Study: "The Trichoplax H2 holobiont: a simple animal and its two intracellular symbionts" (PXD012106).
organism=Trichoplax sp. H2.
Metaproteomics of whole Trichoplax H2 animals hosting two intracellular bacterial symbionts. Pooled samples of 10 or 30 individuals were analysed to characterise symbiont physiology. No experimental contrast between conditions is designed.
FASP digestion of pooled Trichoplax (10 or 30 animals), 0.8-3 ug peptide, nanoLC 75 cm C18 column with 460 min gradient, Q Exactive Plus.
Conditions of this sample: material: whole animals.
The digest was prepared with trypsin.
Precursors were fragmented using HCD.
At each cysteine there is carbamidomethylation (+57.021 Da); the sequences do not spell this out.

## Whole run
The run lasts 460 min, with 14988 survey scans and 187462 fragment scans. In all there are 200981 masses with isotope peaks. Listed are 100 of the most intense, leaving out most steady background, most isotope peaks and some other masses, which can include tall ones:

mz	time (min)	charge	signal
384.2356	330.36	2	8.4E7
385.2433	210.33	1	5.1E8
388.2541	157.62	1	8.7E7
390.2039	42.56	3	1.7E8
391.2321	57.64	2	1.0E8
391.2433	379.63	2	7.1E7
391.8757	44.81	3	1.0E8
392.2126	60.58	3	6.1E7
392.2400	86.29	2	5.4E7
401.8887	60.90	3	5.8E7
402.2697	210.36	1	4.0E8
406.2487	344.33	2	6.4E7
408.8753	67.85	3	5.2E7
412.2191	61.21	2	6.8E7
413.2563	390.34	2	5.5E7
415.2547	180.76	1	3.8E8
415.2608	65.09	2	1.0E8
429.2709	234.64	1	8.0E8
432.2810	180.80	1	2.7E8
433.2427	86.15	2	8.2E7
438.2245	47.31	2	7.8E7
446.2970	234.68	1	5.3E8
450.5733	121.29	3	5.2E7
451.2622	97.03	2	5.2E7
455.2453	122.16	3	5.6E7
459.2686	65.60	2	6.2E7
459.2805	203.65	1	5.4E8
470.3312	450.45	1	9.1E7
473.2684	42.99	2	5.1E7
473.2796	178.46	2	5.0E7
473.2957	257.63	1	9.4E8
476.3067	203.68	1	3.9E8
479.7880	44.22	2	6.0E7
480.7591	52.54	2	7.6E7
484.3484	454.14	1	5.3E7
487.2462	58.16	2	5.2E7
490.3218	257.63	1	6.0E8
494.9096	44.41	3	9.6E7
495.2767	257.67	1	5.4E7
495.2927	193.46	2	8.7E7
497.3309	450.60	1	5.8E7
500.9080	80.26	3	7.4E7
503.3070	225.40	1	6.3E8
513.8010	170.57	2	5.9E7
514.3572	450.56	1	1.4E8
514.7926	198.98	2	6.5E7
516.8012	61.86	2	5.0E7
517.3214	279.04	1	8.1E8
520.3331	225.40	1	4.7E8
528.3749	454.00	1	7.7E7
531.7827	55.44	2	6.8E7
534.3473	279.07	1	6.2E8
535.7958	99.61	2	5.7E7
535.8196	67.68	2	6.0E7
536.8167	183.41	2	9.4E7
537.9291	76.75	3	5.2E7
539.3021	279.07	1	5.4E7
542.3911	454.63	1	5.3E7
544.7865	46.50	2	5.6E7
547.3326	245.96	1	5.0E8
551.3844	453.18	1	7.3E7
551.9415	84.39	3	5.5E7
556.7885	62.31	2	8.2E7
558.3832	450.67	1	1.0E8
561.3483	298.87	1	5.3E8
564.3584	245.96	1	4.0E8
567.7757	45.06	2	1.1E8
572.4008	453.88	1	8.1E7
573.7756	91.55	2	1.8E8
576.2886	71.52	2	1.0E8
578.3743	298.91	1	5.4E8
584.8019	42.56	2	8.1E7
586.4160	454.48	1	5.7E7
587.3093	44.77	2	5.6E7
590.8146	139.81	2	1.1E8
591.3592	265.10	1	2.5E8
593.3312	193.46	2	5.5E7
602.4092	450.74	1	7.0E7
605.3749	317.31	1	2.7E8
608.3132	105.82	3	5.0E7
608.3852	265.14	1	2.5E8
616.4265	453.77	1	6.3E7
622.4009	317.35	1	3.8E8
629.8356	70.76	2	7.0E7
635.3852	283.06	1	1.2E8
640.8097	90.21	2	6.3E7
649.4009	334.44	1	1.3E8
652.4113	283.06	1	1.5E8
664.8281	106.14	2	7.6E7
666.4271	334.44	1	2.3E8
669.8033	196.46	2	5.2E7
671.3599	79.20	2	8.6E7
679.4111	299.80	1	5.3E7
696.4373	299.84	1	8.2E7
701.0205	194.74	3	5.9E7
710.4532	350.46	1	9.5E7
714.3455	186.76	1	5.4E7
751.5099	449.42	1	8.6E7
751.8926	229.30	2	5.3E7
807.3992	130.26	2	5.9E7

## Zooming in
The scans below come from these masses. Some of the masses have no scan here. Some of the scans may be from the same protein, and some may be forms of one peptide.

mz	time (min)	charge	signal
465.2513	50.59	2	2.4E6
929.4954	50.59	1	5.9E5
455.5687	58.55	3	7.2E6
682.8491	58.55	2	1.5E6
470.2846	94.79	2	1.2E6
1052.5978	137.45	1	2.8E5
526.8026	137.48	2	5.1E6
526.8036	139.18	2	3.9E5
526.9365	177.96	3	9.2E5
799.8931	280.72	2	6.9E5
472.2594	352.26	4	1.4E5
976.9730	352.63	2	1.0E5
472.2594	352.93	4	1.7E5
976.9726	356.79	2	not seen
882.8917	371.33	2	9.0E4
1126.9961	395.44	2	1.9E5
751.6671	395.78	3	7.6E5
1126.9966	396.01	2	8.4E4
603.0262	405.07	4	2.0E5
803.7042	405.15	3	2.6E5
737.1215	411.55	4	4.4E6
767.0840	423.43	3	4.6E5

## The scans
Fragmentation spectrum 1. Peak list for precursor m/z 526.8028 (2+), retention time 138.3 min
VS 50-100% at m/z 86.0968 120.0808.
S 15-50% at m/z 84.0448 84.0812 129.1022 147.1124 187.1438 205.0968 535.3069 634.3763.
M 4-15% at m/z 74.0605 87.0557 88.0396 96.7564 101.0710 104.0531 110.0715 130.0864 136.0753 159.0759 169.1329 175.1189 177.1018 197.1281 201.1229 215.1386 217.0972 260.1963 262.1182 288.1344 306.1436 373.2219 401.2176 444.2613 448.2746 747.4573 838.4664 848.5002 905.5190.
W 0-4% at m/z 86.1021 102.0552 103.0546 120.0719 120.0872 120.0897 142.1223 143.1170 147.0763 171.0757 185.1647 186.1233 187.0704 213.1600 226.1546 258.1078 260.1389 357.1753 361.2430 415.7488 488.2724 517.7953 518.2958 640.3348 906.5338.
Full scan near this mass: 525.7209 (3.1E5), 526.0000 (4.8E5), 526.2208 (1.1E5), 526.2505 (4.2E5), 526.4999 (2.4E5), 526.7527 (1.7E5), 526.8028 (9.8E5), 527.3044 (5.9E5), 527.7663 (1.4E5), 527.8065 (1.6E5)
ID: FGTIVSSTIK
Confidence in the match: 99%
Next best: none found
From: RRM domain-containing protein (TRIADDRAFT_63876, B3RVS7, Trichoplax adhaerens)
Interpreted peaks: imm(T) = 74.06; imm(K-NH3) = 84.08; imm(L/I) = 86.10; imm(F) = 120.08; y1-H2O = 129.10; y1-NH3 = 130.09; y1 = 147.11; int. GT = 159.08; a2 = 177.10; int. IV-CO = 185.16; int. TI-CO = 187.14; int. TI-H2O = 197.13; b2 = 205.10; int. IV = 213.16; int. TI = 215.14; y2 = 260.20; b3-H2O = 288.13; b3 = 306.14; y3 = 361.24; b4-H2O = 401.22; y8-H2O++ = 415.75; y9-H2O++ = 444.26; y4 = 448.27; prec-H2O++ = 517.80; b5 = 518.30; y5 = 535.31; y6 = 634.38; y7 = 747.46; y8 = 848.50; y9 = 905.52

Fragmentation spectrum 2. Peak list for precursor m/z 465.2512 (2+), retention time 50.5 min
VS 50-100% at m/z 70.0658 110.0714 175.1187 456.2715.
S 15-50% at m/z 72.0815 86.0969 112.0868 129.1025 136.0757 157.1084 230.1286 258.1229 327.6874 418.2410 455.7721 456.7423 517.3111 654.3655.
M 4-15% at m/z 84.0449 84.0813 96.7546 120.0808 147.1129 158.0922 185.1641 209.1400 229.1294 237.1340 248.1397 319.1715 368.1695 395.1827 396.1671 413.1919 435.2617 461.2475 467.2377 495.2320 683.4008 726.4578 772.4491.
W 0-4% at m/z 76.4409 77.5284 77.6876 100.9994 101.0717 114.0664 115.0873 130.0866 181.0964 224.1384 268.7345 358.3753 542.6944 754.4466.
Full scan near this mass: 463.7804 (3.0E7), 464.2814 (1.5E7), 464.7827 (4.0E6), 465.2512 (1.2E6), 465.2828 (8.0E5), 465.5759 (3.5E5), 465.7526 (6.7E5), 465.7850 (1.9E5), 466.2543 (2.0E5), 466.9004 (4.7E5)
ID: QFHVVSGR
Confidence in the match: 99%
Next best: none found
From: RRM domain-containing protein (TRIADDRAFT_63876, B3RVS7, Trichoplax adhaerens)
Interpreted peaks: imm(V) = 72.08; imm(Q-NH3) = 84.04; a1 = 101.07; imm(H) = 110.07; imm(R-NH3) = 112.09; imm(F) = 120.08; y1-H2O = 157.11; y1-NH3 = 158.09; y1 = 175.12; int. HV-CO = 209.14; int. HV = 237.13; a2 = 248.14; b2-H2O = 258.12; y3 = 319.17; y6++ = 327.69; b3-H2O = 395.18; b3-NH3 = 396.17; b3 = 413.19; y4 = 418.24; prec-NH3++ = 456.74; b4-NH3 = 495.23; y5 = 517.31; y6 = 654.37

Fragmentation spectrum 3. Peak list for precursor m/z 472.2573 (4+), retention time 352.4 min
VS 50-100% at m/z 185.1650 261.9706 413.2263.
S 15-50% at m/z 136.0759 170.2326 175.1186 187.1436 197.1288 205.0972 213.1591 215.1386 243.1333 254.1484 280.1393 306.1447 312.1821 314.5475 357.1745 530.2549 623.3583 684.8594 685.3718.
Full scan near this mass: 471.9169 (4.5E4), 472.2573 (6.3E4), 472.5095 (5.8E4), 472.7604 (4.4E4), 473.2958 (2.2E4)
ID: FGTIVSSTIKNDPITHR
Confidence in the match: 90%
Next best: none found
From: RRM domain-containing protein (TRIADDRAFT_63876, B3RVS7, Trichoplax adhaerens)
Interpreted peaks: y1 = 175.12; b2 = 205.10; b3 = 306.14; y2 = 312.18; y3 = 413.23; y5 = 623.36; y12++ = 684.86

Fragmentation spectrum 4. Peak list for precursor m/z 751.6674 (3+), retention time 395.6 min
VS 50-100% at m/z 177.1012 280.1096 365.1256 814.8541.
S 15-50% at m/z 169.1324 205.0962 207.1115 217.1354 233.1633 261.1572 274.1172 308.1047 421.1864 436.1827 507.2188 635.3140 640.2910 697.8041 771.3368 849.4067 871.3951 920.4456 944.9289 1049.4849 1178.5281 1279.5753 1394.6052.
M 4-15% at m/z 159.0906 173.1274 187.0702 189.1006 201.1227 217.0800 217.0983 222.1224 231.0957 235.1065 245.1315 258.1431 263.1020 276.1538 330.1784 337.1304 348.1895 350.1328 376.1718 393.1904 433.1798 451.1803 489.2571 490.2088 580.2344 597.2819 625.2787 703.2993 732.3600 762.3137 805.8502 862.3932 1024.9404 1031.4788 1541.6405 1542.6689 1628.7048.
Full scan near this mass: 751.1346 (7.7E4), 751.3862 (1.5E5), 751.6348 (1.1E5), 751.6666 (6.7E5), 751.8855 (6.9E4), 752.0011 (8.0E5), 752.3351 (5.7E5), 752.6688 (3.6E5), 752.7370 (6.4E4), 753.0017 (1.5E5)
ID: GFCFLSFDTEEAVDKACEK
Confidence in the match: 99%
Next best: none found
From: RRM domain-containing protein (TRIADDRAFT_63876, B3RVS7, Trichoplax adhaerens)
Interpreted peaks: int. LS-CO = 173.13; a2 = 177.10; int. LS = 201.12; b2 = 205.10; int. SF-CO = 207.11; int. DT = 217.08; int. TE = 231.10; int. FL-CO = 233.16; int. SF = 235.11; y2-H2O = 258.14; int. FL = 261.16; int. FD = 263.10; y2 = 276.15; int. FC-CO = 280.11; int. FC = 308.10; int. FLS-H2O = 330.18; a3 = 337.13; int. FLS = 348.19; int. SFD = 350.13; b3 = 365.13; int. CFL = 421.19; y3 = 436.18; int. SFDT = 451.18; y4 = 507.22; a5 = 597.28; b5 = 625.28; y5 = 635.31; y11++ = 640.29; y12++ = 697.80; y13++ = 771.34; y14-H2O++ = 805.85; y14++ = 814.85; y7 = 849.41; y15-H2O++ = 862.39; y15++ = 871.40; y8 = 920.45; y16++ = 944.93; y17++ = 1024.94; y9-H2O = 1031.48; y9 = 1049.48; y10 = 1178.53; y11 = 1279.58; y12 = 1394.61; y14 = 1628.70

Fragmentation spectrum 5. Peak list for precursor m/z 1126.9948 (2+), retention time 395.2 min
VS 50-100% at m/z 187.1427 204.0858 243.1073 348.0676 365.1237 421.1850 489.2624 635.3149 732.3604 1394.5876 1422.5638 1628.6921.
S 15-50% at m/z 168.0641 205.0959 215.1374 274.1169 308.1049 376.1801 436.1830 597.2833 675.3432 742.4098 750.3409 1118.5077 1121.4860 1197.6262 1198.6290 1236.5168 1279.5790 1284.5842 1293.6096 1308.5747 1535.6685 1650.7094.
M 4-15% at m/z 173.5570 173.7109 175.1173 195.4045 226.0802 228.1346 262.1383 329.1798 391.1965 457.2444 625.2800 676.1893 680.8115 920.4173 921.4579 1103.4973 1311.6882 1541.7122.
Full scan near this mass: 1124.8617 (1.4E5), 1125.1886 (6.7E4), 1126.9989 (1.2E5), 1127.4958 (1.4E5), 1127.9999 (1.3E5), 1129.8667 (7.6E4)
Same neutral mass as scan 4, in a different charge state and at about the same time. The peaks in common include that scan's b2, b3, b5, y3, y5, y11, y12 and y14.
ID: GFCFLSFDTEEAVDKACEK
Confidence in the match: 90%
Next best: none found
From: RRM domain-containing protein (TRIADDRAFT_63876, B3RVS7, Trichoplax adhaerens)
Interpreted peaks: b2 = 205.10; b3 = 365.12; int. CFL = 421.19; y3 = 436.18; a5 = 597.28; b5 = 625.28; y5 = 635.31; y6 = 750.34; y11 = 1279.58; y12 = 1394.59; y14 = 1628.69

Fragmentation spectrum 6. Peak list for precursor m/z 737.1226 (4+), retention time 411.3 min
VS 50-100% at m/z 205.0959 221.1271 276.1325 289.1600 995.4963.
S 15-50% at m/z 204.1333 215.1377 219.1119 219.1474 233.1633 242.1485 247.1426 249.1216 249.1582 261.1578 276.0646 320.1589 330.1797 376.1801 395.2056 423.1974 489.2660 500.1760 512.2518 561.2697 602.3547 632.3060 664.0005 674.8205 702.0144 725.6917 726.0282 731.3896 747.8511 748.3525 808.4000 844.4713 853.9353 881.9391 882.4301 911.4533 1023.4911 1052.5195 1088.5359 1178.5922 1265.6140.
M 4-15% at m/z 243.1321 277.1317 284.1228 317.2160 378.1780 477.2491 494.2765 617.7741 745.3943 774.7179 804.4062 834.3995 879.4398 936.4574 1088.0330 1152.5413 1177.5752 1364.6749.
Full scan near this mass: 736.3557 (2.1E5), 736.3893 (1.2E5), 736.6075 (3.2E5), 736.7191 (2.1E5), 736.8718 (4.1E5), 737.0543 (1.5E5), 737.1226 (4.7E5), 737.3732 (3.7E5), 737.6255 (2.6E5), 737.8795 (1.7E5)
ID: GFAFVTFANPADVDKVLESGPHQLDNR via the M+1 peak
Confidence in the match: 98%
Next best: none found
From: RRM domain-containing protein (TRIADDRAFT_63876, B3RVS7, Trichoplax adhaerens)
Interpreted peaks: b2 = 205.10; int. LE-CO = 215.14; int. FA = 219.11; int. FV-CO = 219.15; int. TF-CO = 221.13; int. QL = 242.15; int. LE = 243.13; int. FV = 247.14; int. TF = 249.12; b3 = 276.13; int. PAD = 284.12; y2 = 289.16; int. TFA = 320.16; a4 = 395.21; b4 = 423.20; y9++ = 512.25; y18+++ = 664.00; y19+++ = 702.01; y20+++ = 725.69; y20+++ iso1 = 726.03; y21+++ = 774.72; y14++ = 804.41; y22+++ = 808.40; y15++ = 853.94; y7 = 879.44; y16++ = 911.45; y8 = 936.46; y18++ = 995.50; y9 = 1023.49; b10 = 1052.52; y20++ = 1088.03; y20++ iso1 = 1088.54; y10 = 1152.54; y11 = 1265.61; y12 = 1364.67

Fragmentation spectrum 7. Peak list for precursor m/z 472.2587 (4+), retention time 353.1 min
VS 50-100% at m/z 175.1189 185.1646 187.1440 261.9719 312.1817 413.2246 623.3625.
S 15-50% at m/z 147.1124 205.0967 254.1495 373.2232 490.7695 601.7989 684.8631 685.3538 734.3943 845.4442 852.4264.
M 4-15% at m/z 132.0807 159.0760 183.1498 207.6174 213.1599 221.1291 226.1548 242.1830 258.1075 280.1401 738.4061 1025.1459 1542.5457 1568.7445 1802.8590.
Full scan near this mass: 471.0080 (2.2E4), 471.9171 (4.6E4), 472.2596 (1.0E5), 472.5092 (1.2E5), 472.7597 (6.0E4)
The same precursor as scan 3. The peaks in common include scan 3's b2, y1, y2, y3, y5 and y12++.
ID: FGTIVSSTIKNDPITHR
Confidence in the match: 99%
Next best: none found
From: RRM domain-containing protein (TRIADDRAFT_63876, B3RVS7, Trichoplax adhaerens)
Interpreted peaks: int. GT = 159.08; y1 = 175.12; int. IV-CO = 185.16; b2 = 205.10; int. IV = 213.16; y2 = 312.18; y3 = 413.22; y8++ = 490.77; y5 = 623.36; y12++ = 684.86; y13++ = 734.39; y7 = 852.43

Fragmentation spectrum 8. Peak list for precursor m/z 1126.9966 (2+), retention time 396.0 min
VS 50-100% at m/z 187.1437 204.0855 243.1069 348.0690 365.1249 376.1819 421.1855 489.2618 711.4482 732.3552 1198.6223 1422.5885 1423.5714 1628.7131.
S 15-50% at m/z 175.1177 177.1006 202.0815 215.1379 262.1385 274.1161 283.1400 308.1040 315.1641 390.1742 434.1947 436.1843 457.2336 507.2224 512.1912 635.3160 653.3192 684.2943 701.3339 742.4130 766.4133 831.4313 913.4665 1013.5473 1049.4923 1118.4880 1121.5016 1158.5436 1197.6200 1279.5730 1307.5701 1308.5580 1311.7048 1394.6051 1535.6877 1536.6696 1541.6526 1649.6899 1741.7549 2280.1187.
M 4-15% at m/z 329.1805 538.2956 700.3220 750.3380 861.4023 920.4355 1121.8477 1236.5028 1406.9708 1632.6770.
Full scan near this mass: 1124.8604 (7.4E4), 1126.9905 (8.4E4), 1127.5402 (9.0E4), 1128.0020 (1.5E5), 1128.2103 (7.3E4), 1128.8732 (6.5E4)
The same neutral mass as scan 4, in a different charge state and at about the same time. Recurring here: scan 4's y3, y4, y5, y8, y9, y11, y12 and y14.
ID: GFCFLSFDTEEAVDKACEK
Confidence in the match: 99%
Next best: none found
From: RRM domain-containing protein (TRIADDRAFT_63876, B3RVS7, Trichoplax adhaerens)
Interpreted peaks: a2 = 177.10; int. DKA = 315.16; b3 = 365.12; int. CFL = 421.19; y3 = 436.18; y4 = 507.22; b4 = 512.19; y5 = 635.32; y6 = 750.34; y8 = 920.44; y9 = 1049.49; prec-NH3++ = 1118.49; y11 = 1279.57; y12 = 1394.61; y13 = 1541.65; y14 = 1628.71; y15 = 1741.75

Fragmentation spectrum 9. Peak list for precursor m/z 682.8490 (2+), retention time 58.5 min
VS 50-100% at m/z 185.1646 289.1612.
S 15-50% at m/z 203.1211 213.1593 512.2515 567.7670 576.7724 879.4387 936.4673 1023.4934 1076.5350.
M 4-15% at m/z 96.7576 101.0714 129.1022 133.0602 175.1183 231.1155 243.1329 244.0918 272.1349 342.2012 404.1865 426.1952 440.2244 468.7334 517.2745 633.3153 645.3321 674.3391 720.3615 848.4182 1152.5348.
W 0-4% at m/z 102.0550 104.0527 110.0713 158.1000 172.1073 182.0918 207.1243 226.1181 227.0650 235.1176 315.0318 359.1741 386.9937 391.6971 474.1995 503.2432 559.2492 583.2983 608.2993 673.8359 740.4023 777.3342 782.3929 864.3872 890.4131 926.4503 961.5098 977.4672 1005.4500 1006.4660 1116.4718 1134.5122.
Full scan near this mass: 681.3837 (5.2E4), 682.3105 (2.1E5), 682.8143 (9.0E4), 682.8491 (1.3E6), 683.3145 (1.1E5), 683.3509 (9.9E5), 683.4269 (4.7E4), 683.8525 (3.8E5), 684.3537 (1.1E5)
ID: VLESGPHQLDNR
Confidence in the match: 99%
Next best: none found
From: RRM domain-containing protein (TRIADDRAFT_63876, B3RVS7, Trichoplax adhaerens)
Interpreted peaks: imm(Q) = 101.07; imm(E) = 102.06; imm(H) = 110.07; y1 = 175.12; a2 = 185.16; int. PH-CO = 207.12; b2 = 213.16; int. PH = 235.12; int. LE = 243.13; y2-NH3 = 272.13; y2 = 289.16; b3 = 342.20; y6++ = 391.70; y3 = 404.19; y7++ = 440.22; y8++ = 468.73; y9-H2O++ = 503.24; y9++ = 512.25; y4 = 517.27; y10-H2O++ = 567.77; y10++ = 576.77; b6 = 583.30; y11++ = 633.32; y5 = 645.33; prec-H2O++ = 673.84; prec-NH3++ = 674.34; b7 = 720.36; y6 = 782.39; b8 = 848.42; y7 = 879.44; y8 = 936.47; b9 = 961.51; y9-NH3 = 1006.47; y9 = 1023.49; b10 = 1076.54; y10-H2O = 1134.51; y10 = 1152.53

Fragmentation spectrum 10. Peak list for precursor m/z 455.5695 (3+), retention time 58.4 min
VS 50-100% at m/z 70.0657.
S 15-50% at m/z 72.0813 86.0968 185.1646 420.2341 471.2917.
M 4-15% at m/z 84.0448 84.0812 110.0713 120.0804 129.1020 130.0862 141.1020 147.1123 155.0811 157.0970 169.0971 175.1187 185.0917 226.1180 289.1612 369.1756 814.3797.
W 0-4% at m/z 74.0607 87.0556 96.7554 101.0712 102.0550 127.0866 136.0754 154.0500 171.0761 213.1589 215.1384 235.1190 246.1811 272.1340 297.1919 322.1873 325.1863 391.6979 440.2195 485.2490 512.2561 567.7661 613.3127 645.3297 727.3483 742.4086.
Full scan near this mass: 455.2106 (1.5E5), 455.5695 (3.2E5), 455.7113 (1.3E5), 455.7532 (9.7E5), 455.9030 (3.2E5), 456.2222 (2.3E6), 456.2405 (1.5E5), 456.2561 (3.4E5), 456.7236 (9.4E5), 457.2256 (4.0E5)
Same neutral mass as scan 9, at another charge and at about the same time. Recurring here: scan 9's b2, y1, y2, y5, y6++, y7++ and y9++.
ID: VLESGPHQLDNR
Confidence in the match: 99%
Next best: none found
From: RRM domain-containing protein (TRIADDRAFT_63876, B3RVS7, Trichoplax adhaerens)
Interpreted peaks: imm(P) = 70.07; imm(V) = 72.08; imm(E-H2O) = 84.04; imm(L/I) = 86.10; imm(N) = 87.06; imm(Q) = 101.07; imm(E) = 102.06; imm(H) = 110.07; int. GP-CO = 127.09; int. GP = 155.08; y1 = 175.12; a2 = 185.16; b2 = 213.16; int. PH = 235.12; y2-NH3 = 272.13; y2 = 289.16; y6++ = 391.70; y7++ = 440.22; y9++ = 512.26; y10-H2O++ = 567.77; y5 = 645.33

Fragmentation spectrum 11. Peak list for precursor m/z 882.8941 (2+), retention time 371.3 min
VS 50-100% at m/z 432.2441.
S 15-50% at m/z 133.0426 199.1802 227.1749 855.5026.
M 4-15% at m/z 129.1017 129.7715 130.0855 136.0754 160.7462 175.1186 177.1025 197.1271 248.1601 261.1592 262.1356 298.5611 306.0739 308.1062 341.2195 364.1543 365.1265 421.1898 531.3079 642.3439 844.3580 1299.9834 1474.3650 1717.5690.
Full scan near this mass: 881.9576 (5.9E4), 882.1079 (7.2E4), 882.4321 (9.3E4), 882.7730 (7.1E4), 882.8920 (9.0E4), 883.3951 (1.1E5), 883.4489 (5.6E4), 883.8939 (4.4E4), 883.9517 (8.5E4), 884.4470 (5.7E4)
ID: GFCFLSFDTEEAVDK
Confidence in the match: 60%
Next best: none found
From: RRM domain-containing protein (TRIADDRAFT_63876, B3RVS7, Trichoplax adhaerens), if the peptide is right
Interpreted peaks: y1-H2O = 129.10; y1-NH3 = 130.09; imm(C(cam)) = 133.04; a2 = 177.10; y2 = 262.14; b3 = 365.13; int. CFL = 421.19; y4 = 432.24

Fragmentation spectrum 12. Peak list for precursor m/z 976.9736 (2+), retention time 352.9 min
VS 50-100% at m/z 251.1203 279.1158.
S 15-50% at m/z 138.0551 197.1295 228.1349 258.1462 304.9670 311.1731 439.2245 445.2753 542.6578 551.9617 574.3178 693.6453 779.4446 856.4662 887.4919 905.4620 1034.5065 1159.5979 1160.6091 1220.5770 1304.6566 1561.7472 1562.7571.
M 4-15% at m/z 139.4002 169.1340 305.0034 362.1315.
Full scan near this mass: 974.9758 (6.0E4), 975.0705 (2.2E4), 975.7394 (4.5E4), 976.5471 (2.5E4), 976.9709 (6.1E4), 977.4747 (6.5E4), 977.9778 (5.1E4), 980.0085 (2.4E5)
ID: MFIGGLNWETTEEGLQK
Confidence in the match: 90%
Next best: none found
From: RRM domain-containing protein (TRIADDRAFT_63876, B3RVS7, Trichoplax adhaerens)
Interpreted peaks: int. LN = 228.13; a2 = 251.12; y2-NH3 = 258.15; b2 = 279.12; y4 = 445.28; y5 = 574.32; y8 = 905.46; y9 = 1034.51; y10 = 1220.58; y14 = 1561.75; y14 iso1 = 1562.76

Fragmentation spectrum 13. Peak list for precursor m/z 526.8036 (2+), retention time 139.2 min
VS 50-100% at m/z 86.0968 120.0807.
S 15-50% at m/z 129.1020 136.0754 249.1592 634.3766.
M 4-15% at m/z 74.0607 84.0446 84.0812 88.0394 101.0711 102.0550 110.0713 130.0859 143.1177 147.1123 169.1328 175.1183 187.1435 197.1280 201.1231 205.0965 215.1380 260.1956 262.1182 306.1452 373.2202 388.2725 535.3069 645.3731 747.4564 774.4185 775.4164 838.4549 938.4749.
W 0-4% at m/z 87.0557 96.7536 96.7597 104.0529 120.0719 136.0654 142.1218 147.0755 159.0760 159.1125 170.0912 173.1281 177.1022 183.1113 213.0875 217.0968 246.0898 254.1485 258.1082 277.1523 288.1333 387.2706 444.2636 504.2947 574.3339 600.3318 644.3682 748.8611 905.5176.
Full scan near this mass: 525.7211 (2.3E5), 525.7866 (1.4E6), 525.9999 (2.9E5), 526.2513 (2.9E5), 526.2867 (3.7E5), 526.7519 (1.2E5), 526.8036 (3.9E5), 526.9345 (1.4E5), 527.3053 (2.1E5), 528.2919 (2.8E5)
The same precursor as scan 1. Shared peaks include that scan's b2, b3, y1, y2, y5, y6, y7 and y9.
ID: FGTIVSSTIK
Confidence in the match: 99%
Next best: none found
From: RRM domain-containing protein (TRIADDRAFT_63876, B3RVS7, Trichoplax adhaerens)
Interpreted peaks: imm(T) = 74.06; imm(K-NH3) = 84.08; imm(L/I) = 86.10; imm(F) = 120.08; y1-H2O = 129.10; y1-NH3 = 130.09; y1 = 147.11; int. GT = 159.08; a2 = 177.10; int. TI-CO = 187.14; int. TI-H2O = 197.13; b2 = 205.10; int. TI = 215.14; y2 = 260.20; b3-H2O = 288.13; b3 = 306.15; y9-H2O++ = 444.26; y5 = 535.31; y6 = 634.38; y7 = 747.46; y9 = 905.52

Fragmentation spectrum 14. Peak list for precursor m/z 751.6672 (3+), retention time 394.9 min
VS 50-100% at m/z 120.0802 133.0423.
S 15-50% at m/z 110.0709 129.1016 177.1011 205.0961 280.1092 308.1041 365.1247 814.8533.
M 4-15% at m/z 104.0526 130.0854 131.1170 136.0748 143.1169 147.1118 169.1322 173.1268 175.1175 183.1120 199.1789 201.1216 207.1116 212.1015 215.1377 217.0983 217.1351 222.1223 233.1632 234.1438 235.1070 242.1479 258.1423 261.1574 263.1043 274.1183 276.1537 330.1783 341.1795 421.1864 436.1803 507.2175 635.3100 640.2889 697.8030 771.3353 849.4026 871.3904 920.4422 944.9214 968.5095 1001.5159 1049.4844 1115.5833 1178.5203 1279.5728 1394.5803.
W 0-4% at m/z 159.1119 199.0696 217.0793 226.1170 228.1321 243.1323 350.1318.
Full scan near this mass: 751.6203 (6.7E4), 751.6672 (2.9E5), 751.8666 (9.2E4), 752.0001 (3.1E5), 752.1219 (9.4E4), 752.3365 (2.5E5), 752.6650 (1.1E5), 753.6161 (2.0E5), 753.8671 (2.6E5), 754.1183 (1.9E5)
Same precursor as scan 4. Shared peaks include scan 4's y11, y11++, y12, y12++, y13++, y14++, y15++ and y16++.
ID: GFCFLSFDTEEAVDKACEK
Confidence in the match: 99%
Next best: none found
From: RRM domain-containing protein (TRIADDRAFT_63876, B3RVS7, Trichoplax adhaerens)
Interpreted peaks: imm(F) = 120.08; y1-H2O = 129.10; y1-NH3 = 130.09; imm(C(cam)) = 133.04; y1 = 147.11; int. LS-CO = 173.13; a2 = 177.10; int. LS-H2O = 183.11; int. DT-H2O = 199.07; int. LS = 201.12; b2 = 205.10; int. SF-CO = 207.11; int. DT = 217.08; int. FL-CO = 233.16; int. SF = 235.11; y2-H2O = 258.14; int. FL = 261.16; y2 = 276.15; int. FC-CO = 280.11; int. FC = 308.10; int. SFD = 350.13; b3 = 365.12; int. CFL = 421.19; y3 = 436.18; y4 = 507.22; y5 = 635.31; y11++ = 640.29; y12++ = 697.80; y13++ = 771.34; y14++ = 814.85; y7 = 849.40; y15++ = 871.39; y8 = 920.44; y16++ = 944.92; y9 = 1049.48; y10 = 1178.52; y11 = 1279.57; y12 = 1394.58

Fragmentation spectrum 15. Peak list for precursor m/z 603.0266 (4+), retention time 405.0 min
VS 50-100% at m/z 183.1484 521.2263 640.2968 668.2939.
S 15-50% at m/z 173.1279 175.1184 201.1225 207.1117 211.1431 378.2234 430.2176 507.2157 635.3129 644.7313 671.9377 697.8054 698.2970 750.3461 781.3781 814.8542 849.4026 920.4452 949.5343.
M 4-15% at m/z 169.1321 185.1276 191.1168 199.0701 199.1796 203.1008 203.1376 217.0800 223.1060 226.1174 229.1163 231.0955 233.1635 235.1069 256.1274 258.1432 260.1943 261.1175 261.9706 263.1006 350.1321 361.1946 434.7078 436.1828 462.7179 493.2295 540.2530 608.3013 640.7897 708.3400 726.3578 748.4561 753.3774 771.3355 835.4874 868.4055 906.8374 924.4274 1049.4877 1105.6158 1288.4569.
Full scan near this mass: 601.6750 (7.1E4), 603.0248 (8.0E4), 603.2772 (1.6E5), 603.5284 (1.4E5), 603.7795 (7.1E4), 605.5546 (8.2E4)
Compared with scan 4, the neutral mass is about 156.10 Da heavier. Shared peaks include that scan's y5, y7, y8, y9, y11++, y12++, y13++ and y14++. Shifted by that mass: that scan's b2 to 361.19 (b3 here), b3 to 521.23 (b4 here), b5 to 781.38 (b6 here).
ID: RGFCFLSFDTEEAVDKACEK
Confidence in the match: 99%
Next best: none found
From: RRM domain-containing protein (TRIADDRAFT_63876, B3RVS7, Trichoplax adhaerens)
Interpreted peaks: int. LS-CO = 173.13; int. DT-H2O = 199.07; int. LS = 201.12; int. TE-CO = 203.10; int. SF-CO = 207.11; int. DT = 217.08; int. TE = 231.10; int. SF = 235.11; y2-H2O = 258.14; b4++ = 261.12; int. FD = 263.10; int. SFD = 350.13; b3 = 361.19; b7++ = 434.71; y3 = 436.18; a4 = 493.23; y4 = 507.22; b4 = 521.23; y5 = 635.31; y11++ = 640.30; b5 = 668.29; y12++ = 697.81; y6 = 750.35; a6 = 753.38; y13++ = 771.34; b6 = 781.38; y14++ = 814.85; y7 = 849.40; b7 = 868.41; y8 = 920.45; y9 = 1049.49

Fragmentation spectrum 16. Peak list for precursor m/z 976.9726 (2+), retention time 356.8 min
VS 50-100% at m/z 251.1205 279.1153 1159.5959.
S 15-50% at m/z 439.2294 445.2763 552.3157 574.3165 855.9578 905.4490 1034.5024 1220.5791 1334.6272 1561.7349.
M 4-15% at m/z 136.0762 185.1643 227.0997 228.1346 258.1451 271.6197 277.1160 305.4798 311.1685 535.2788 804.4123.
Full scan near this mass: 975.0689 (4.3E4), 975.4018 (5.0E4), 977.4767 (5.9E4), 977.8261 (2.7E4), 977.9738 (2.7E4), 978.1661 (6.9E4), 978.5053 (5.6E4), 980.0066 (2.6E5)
Same precursor as scan 12, but 4 min later. Recurring here: scan 12's b2, y4, y5, y8, y9, y10 and y14.
ID: MFIGGLNWETTEEGLQK
Confidence in the match: 99%
Next best: none found
From: RRM domain-containing protein (TRIADDRAFT_63876, B3RVS7, Trichoplax adhaerens)
Interpreted peaks: int. LN = 228.13; a2 = 251.12; y2-NH3 = 258.15; b2 = 279.12; y4 = 445.28; y5 = 574.32; y7 = 804.41; y8 = 905.45; y9 = 1034.50; y10 = 1220.58; y11 = 1334.63; y14 = 1561.73

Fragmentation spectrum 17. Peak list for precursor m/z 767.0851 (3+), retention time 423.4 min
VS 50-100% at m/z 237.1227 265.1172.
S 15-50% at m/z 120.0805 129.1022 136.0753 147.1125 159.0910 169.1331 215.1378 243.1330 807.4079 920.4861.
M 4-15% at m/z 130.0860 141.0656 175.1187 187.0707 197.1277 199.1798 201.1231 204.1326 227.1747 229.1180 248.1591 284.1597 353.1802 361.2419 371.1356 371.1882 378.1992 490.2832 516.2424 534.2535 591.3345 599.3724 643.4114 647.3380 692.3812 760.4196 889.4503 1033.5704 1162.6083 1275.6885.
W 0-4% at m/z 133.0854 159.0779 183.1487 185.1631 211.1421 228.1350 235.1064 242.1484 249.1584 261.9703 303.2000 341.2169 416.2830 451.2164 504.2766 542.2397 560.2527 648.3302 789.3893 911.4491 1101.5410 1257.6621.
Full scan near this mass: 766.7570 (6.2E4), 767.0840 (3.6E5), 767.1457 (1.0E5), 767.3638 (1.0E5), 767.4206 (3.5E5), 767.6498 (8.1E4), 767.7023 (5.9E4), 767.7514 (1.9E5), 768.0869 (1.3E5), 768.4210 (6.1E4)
ID: TYIPVSSYLLEILDTTELTK
Confidence in the match: 99%
Next best: none found
From: Uncharacterized protein (TRIADDRAFT_57673, B3S038, Trichoplax adhaerens)
Interpreted peaks: y1-H2O = 129.10; y1-NH3 = 130.09; imm(Y) = 136.08; y1 = 147.11; int. PV-CO = 169.13; int. IP-CO = 183.15; int. PV = 197.13; int. LL-CO = 199.18; int. LD-CO = 201.12; int. IP = 211.14; int. LT = 215.14; int. LL = 227.17; int. LD = 229.12; a2 = 237.12; int. LE = 243.13; y2 = 248.16; b2 = 265.12; int. PVS = 284.16; y3 = 361.24; int. PVSS = 371.19; b3 = 378.20; int. SSYL = 451.22; y4 = 490.28; int. PVSSY = 534.25; y5 = 591.33; int. PVSSYL = 647.34; y6 = 692.38; y7-H2O = 789.39; y7 = 807.41; b8 = 911.45; y8 = 920.49; y9 = 1033.57; y10 = 1162.61; y11-H2O = 1257.66; y11 = 1275.69

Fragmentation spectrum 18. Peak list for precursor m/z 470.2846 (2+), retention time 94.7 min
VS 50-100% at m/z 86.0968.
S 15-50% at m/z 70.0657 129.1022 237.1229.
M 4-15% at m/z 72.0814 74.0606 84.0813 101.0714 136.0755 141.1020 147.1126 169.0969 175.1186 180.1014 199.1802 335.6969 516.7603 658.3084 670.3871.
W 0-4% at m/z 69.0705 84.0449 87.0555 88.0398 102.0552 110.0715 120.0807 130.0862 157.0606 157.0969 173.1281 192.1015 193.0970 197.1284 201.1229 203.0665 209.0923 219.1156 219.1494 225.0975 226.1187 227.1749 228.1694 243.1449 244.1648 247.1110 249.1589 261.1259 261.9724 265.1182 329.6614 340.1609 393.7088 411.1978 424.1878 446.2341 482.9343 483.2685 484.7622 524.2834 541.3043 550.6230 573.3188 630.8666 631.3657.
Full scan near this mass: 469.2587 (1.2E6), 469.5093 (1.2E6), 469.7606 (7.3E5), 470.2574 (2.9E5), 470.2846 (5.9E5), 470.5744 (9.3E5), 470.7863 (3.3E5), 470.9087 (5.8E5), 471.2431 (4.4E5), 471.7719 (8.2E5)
ID: unknown

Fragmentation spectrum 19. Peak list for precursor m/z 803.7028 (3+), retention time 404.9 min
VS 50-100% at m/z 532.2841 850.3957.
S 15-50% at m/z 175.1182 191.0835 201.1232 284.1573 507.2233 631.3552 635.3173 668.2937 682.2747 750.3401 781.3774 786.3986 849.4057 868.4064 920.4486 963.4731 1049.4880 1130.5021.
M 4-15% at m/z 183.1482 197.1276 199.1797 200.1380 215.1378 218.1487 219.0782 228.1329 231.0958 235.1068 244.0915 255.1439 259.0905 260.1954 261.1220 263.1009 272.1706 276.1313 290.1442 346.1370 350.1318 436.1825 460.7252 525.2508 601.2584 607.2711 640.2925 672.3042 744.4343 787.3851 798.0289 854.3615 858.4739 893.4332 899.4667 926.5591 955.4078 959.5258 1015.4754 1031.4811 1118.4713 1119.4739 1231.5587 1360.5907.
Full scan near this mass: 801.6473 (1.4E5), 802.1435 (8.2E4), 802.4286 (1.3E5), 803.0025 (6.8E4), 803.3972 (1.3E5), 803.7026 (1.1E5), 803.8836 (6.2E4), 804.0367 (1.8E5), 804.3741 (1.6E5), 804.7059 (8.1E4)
Same neutral mass as scan 15, at another charge and at about the same time. Recurring here: that scan's y3, y4, y5, y6, y7, y8, y9 and y11++.
ID: RGFCFLSFDTEEAVDKACEK
Confidence in the match: 99%
Next best: none found
From: RRM domain-containing protein (TRIADDRAFT_63876, B3RVS7, Trichoplax adhaerens)
Interpreted peaks: int. KA = 200.14; int. LS = 201.12; int. TE = 231.10; int. SF = 235.11; int. EE = 259.09; b4++ = 261.12; int. FD = 263.10; int. SFD = 350.13; y3 = 436.18; y8++ = 460.73; y4 = 507.22; y9++ = 525.25; b10-H2O++ = 607.27; y5 = 635.32; y11++ = 640.29; b5 = 668.29; y6 = 750.34; b6 = 781.38; prec-NH3+++ = 798.03; y7 = 849.41; b7-H2O = 850.40; b7 = 868.41; y8 = 920.45; b8 = 1015.48; y9-H2O = 1031.48; y9 = 1049.49; y19-NH3++ = 1118.47; b9 = 1130.50; b10 = 1231.56; b11 = 1360.59

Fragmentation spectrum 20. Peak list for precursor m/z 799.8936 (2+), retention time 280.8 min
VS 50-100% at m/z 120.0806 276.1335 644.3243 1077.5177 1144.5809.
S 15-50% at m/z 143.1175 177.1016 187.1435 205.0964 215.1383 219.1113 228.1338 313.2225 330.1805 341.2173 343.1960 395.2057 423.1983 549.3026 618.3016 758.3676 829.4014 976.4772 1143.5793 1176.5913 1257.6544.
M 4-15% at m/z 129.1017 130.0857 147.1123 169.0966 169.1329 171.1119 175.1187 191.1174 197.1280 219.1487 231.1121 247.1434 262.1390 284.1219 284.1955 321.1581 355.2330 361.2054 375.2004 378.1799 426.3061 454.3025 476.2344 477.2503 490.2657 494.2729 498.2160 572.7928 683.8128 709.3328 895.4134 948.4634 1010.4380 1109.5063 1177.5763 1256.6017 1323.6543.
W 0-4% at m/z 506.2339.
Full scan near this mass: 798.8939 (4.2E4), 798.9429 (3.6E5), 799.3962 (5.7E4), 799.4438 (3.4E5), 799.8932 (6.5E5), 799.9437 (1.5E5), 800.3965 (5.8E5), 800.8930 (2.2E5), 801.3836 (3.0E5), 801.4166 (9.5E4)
ID: GFAFVTFANPADVDK
Confidence in the match: 99%
Next best: none found
From: RRM domain-containing protein (TRIADDRAFT_63876, B3RVS7, Trichoplax adhaerens)
Interpreted peaks: imm(F) = 120.08; y1-H2O = 129.10; y1-NH3 = 130.09; y1 = 147.11; int. PA = 169.10; a2 = 177.10; int. FA-CO = 191.12; b2 = 205.10; int. FA = 219.11; int. FV-CO = 219.15; int. FV = 247.14; y2 = 262.14; b3 = 276.13; int. PAD = 284.12; y3-H2O = 343.20; y3 = 361.21; a4 = 395.21; b4 = 423.20; y4 = 476.23; int. PADVD = 498.22; y6 = 644.32; y7 = 758.37; y8 = 829.40; y9 = 976.48; y10 = 1077.52; y11 = 1176.59; y12 = 1323.65

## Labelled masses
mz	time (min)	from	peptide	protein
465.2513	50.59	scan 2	QFHVVSGR	RRM domain-containing protein (B3RVS7)
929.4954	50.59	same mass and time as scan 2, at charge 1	QFHVVSGR	RRM domain-containing protein (B3RVS7)
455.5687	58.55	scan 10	VLESGPHQLDNR	RRM domain-containing protein (B3RVS7)
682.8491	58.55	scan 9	VLESGPHQLDNR	RRM domain-containing protein (B3RVS7)
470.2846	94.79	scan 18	not assigned	-
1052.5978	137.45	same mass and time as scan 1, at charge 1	FGTIVSSTIK	RRM domain-containing protein (B3RVS7)
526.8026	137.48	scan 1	FGTIVSSTIK	RRM domain-containing protein (B3RVS7)
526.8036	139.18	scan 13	FGTIVSSTIK	RRM domain-containing protein (B3RVS7)
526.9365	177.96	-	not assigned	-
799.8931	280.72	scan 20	GFAFVTFANPADVDK	RRM domain-containing protein (B3RVS7)
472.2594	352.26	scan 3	FGTIVSSTIKNDPITHR	RRM domain-containing protein (B3RVS7)
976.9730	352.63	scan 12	MFIGGLNWETTEEGLQK	RRM domain-containing protein (B3RVS7)
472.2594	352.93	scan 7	FGTIVSSTIKNDPITHR	RRM domain-containing protein (B3RVS7)
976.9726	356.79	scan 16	MFIGGLNWETTEEGLQK	RRM domain-containing protein (B3RVS7)
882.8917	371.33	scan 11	GFCFLSFDTEEAVDK (uncertain)	RRM domain-containing protein (B3RVS7), if the peptide is right
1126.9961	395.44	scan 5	GFCFLSFDTEEAVDKACEK	RRM domain-containing protein (B3RVS7)
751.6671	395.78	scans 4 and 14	GFCFLSFDTEEAVDKACEK	RRM domain-containing protein (B3RVS7)
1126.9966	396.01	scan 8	GFCFLSFDTEEAVDKACEK	RRM domain-containing protein (B3RVS7)
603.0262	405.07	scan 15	RGFCFLSFDTEEAVDKACEK	RRM domain-containing protein (B3RVS7)
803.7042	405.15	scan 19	RGFCFLSFDTEEAVDKACEK	RRM domain-containing protein (B3RVS7)
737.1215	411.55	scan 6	GFAFVTFANPADVDKVLESGPHQLDNR via the M+1 peak	RRM domain-containing protein (B3RVS7)
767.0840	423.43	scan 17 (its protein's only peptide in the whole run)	TYIPVSSYLLEILDTTELTK	Uncharacterized protein (B3S038) (rests on one peptide)

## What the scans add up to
- Scans 1, 2, 3, 4, 5, 6, 7, 8, 9, 10, 12, 13, 14, 15, 16, 19 and 20: 9 peptides of RRM domain-containing protein (TRIADDRAFT_63876, B3RVS7, Trichoplax adhaerens). These scans cover residues 75-91, 96-112, 115-141 and 205-232 of its 331 residues. Scan 11 may belong here too.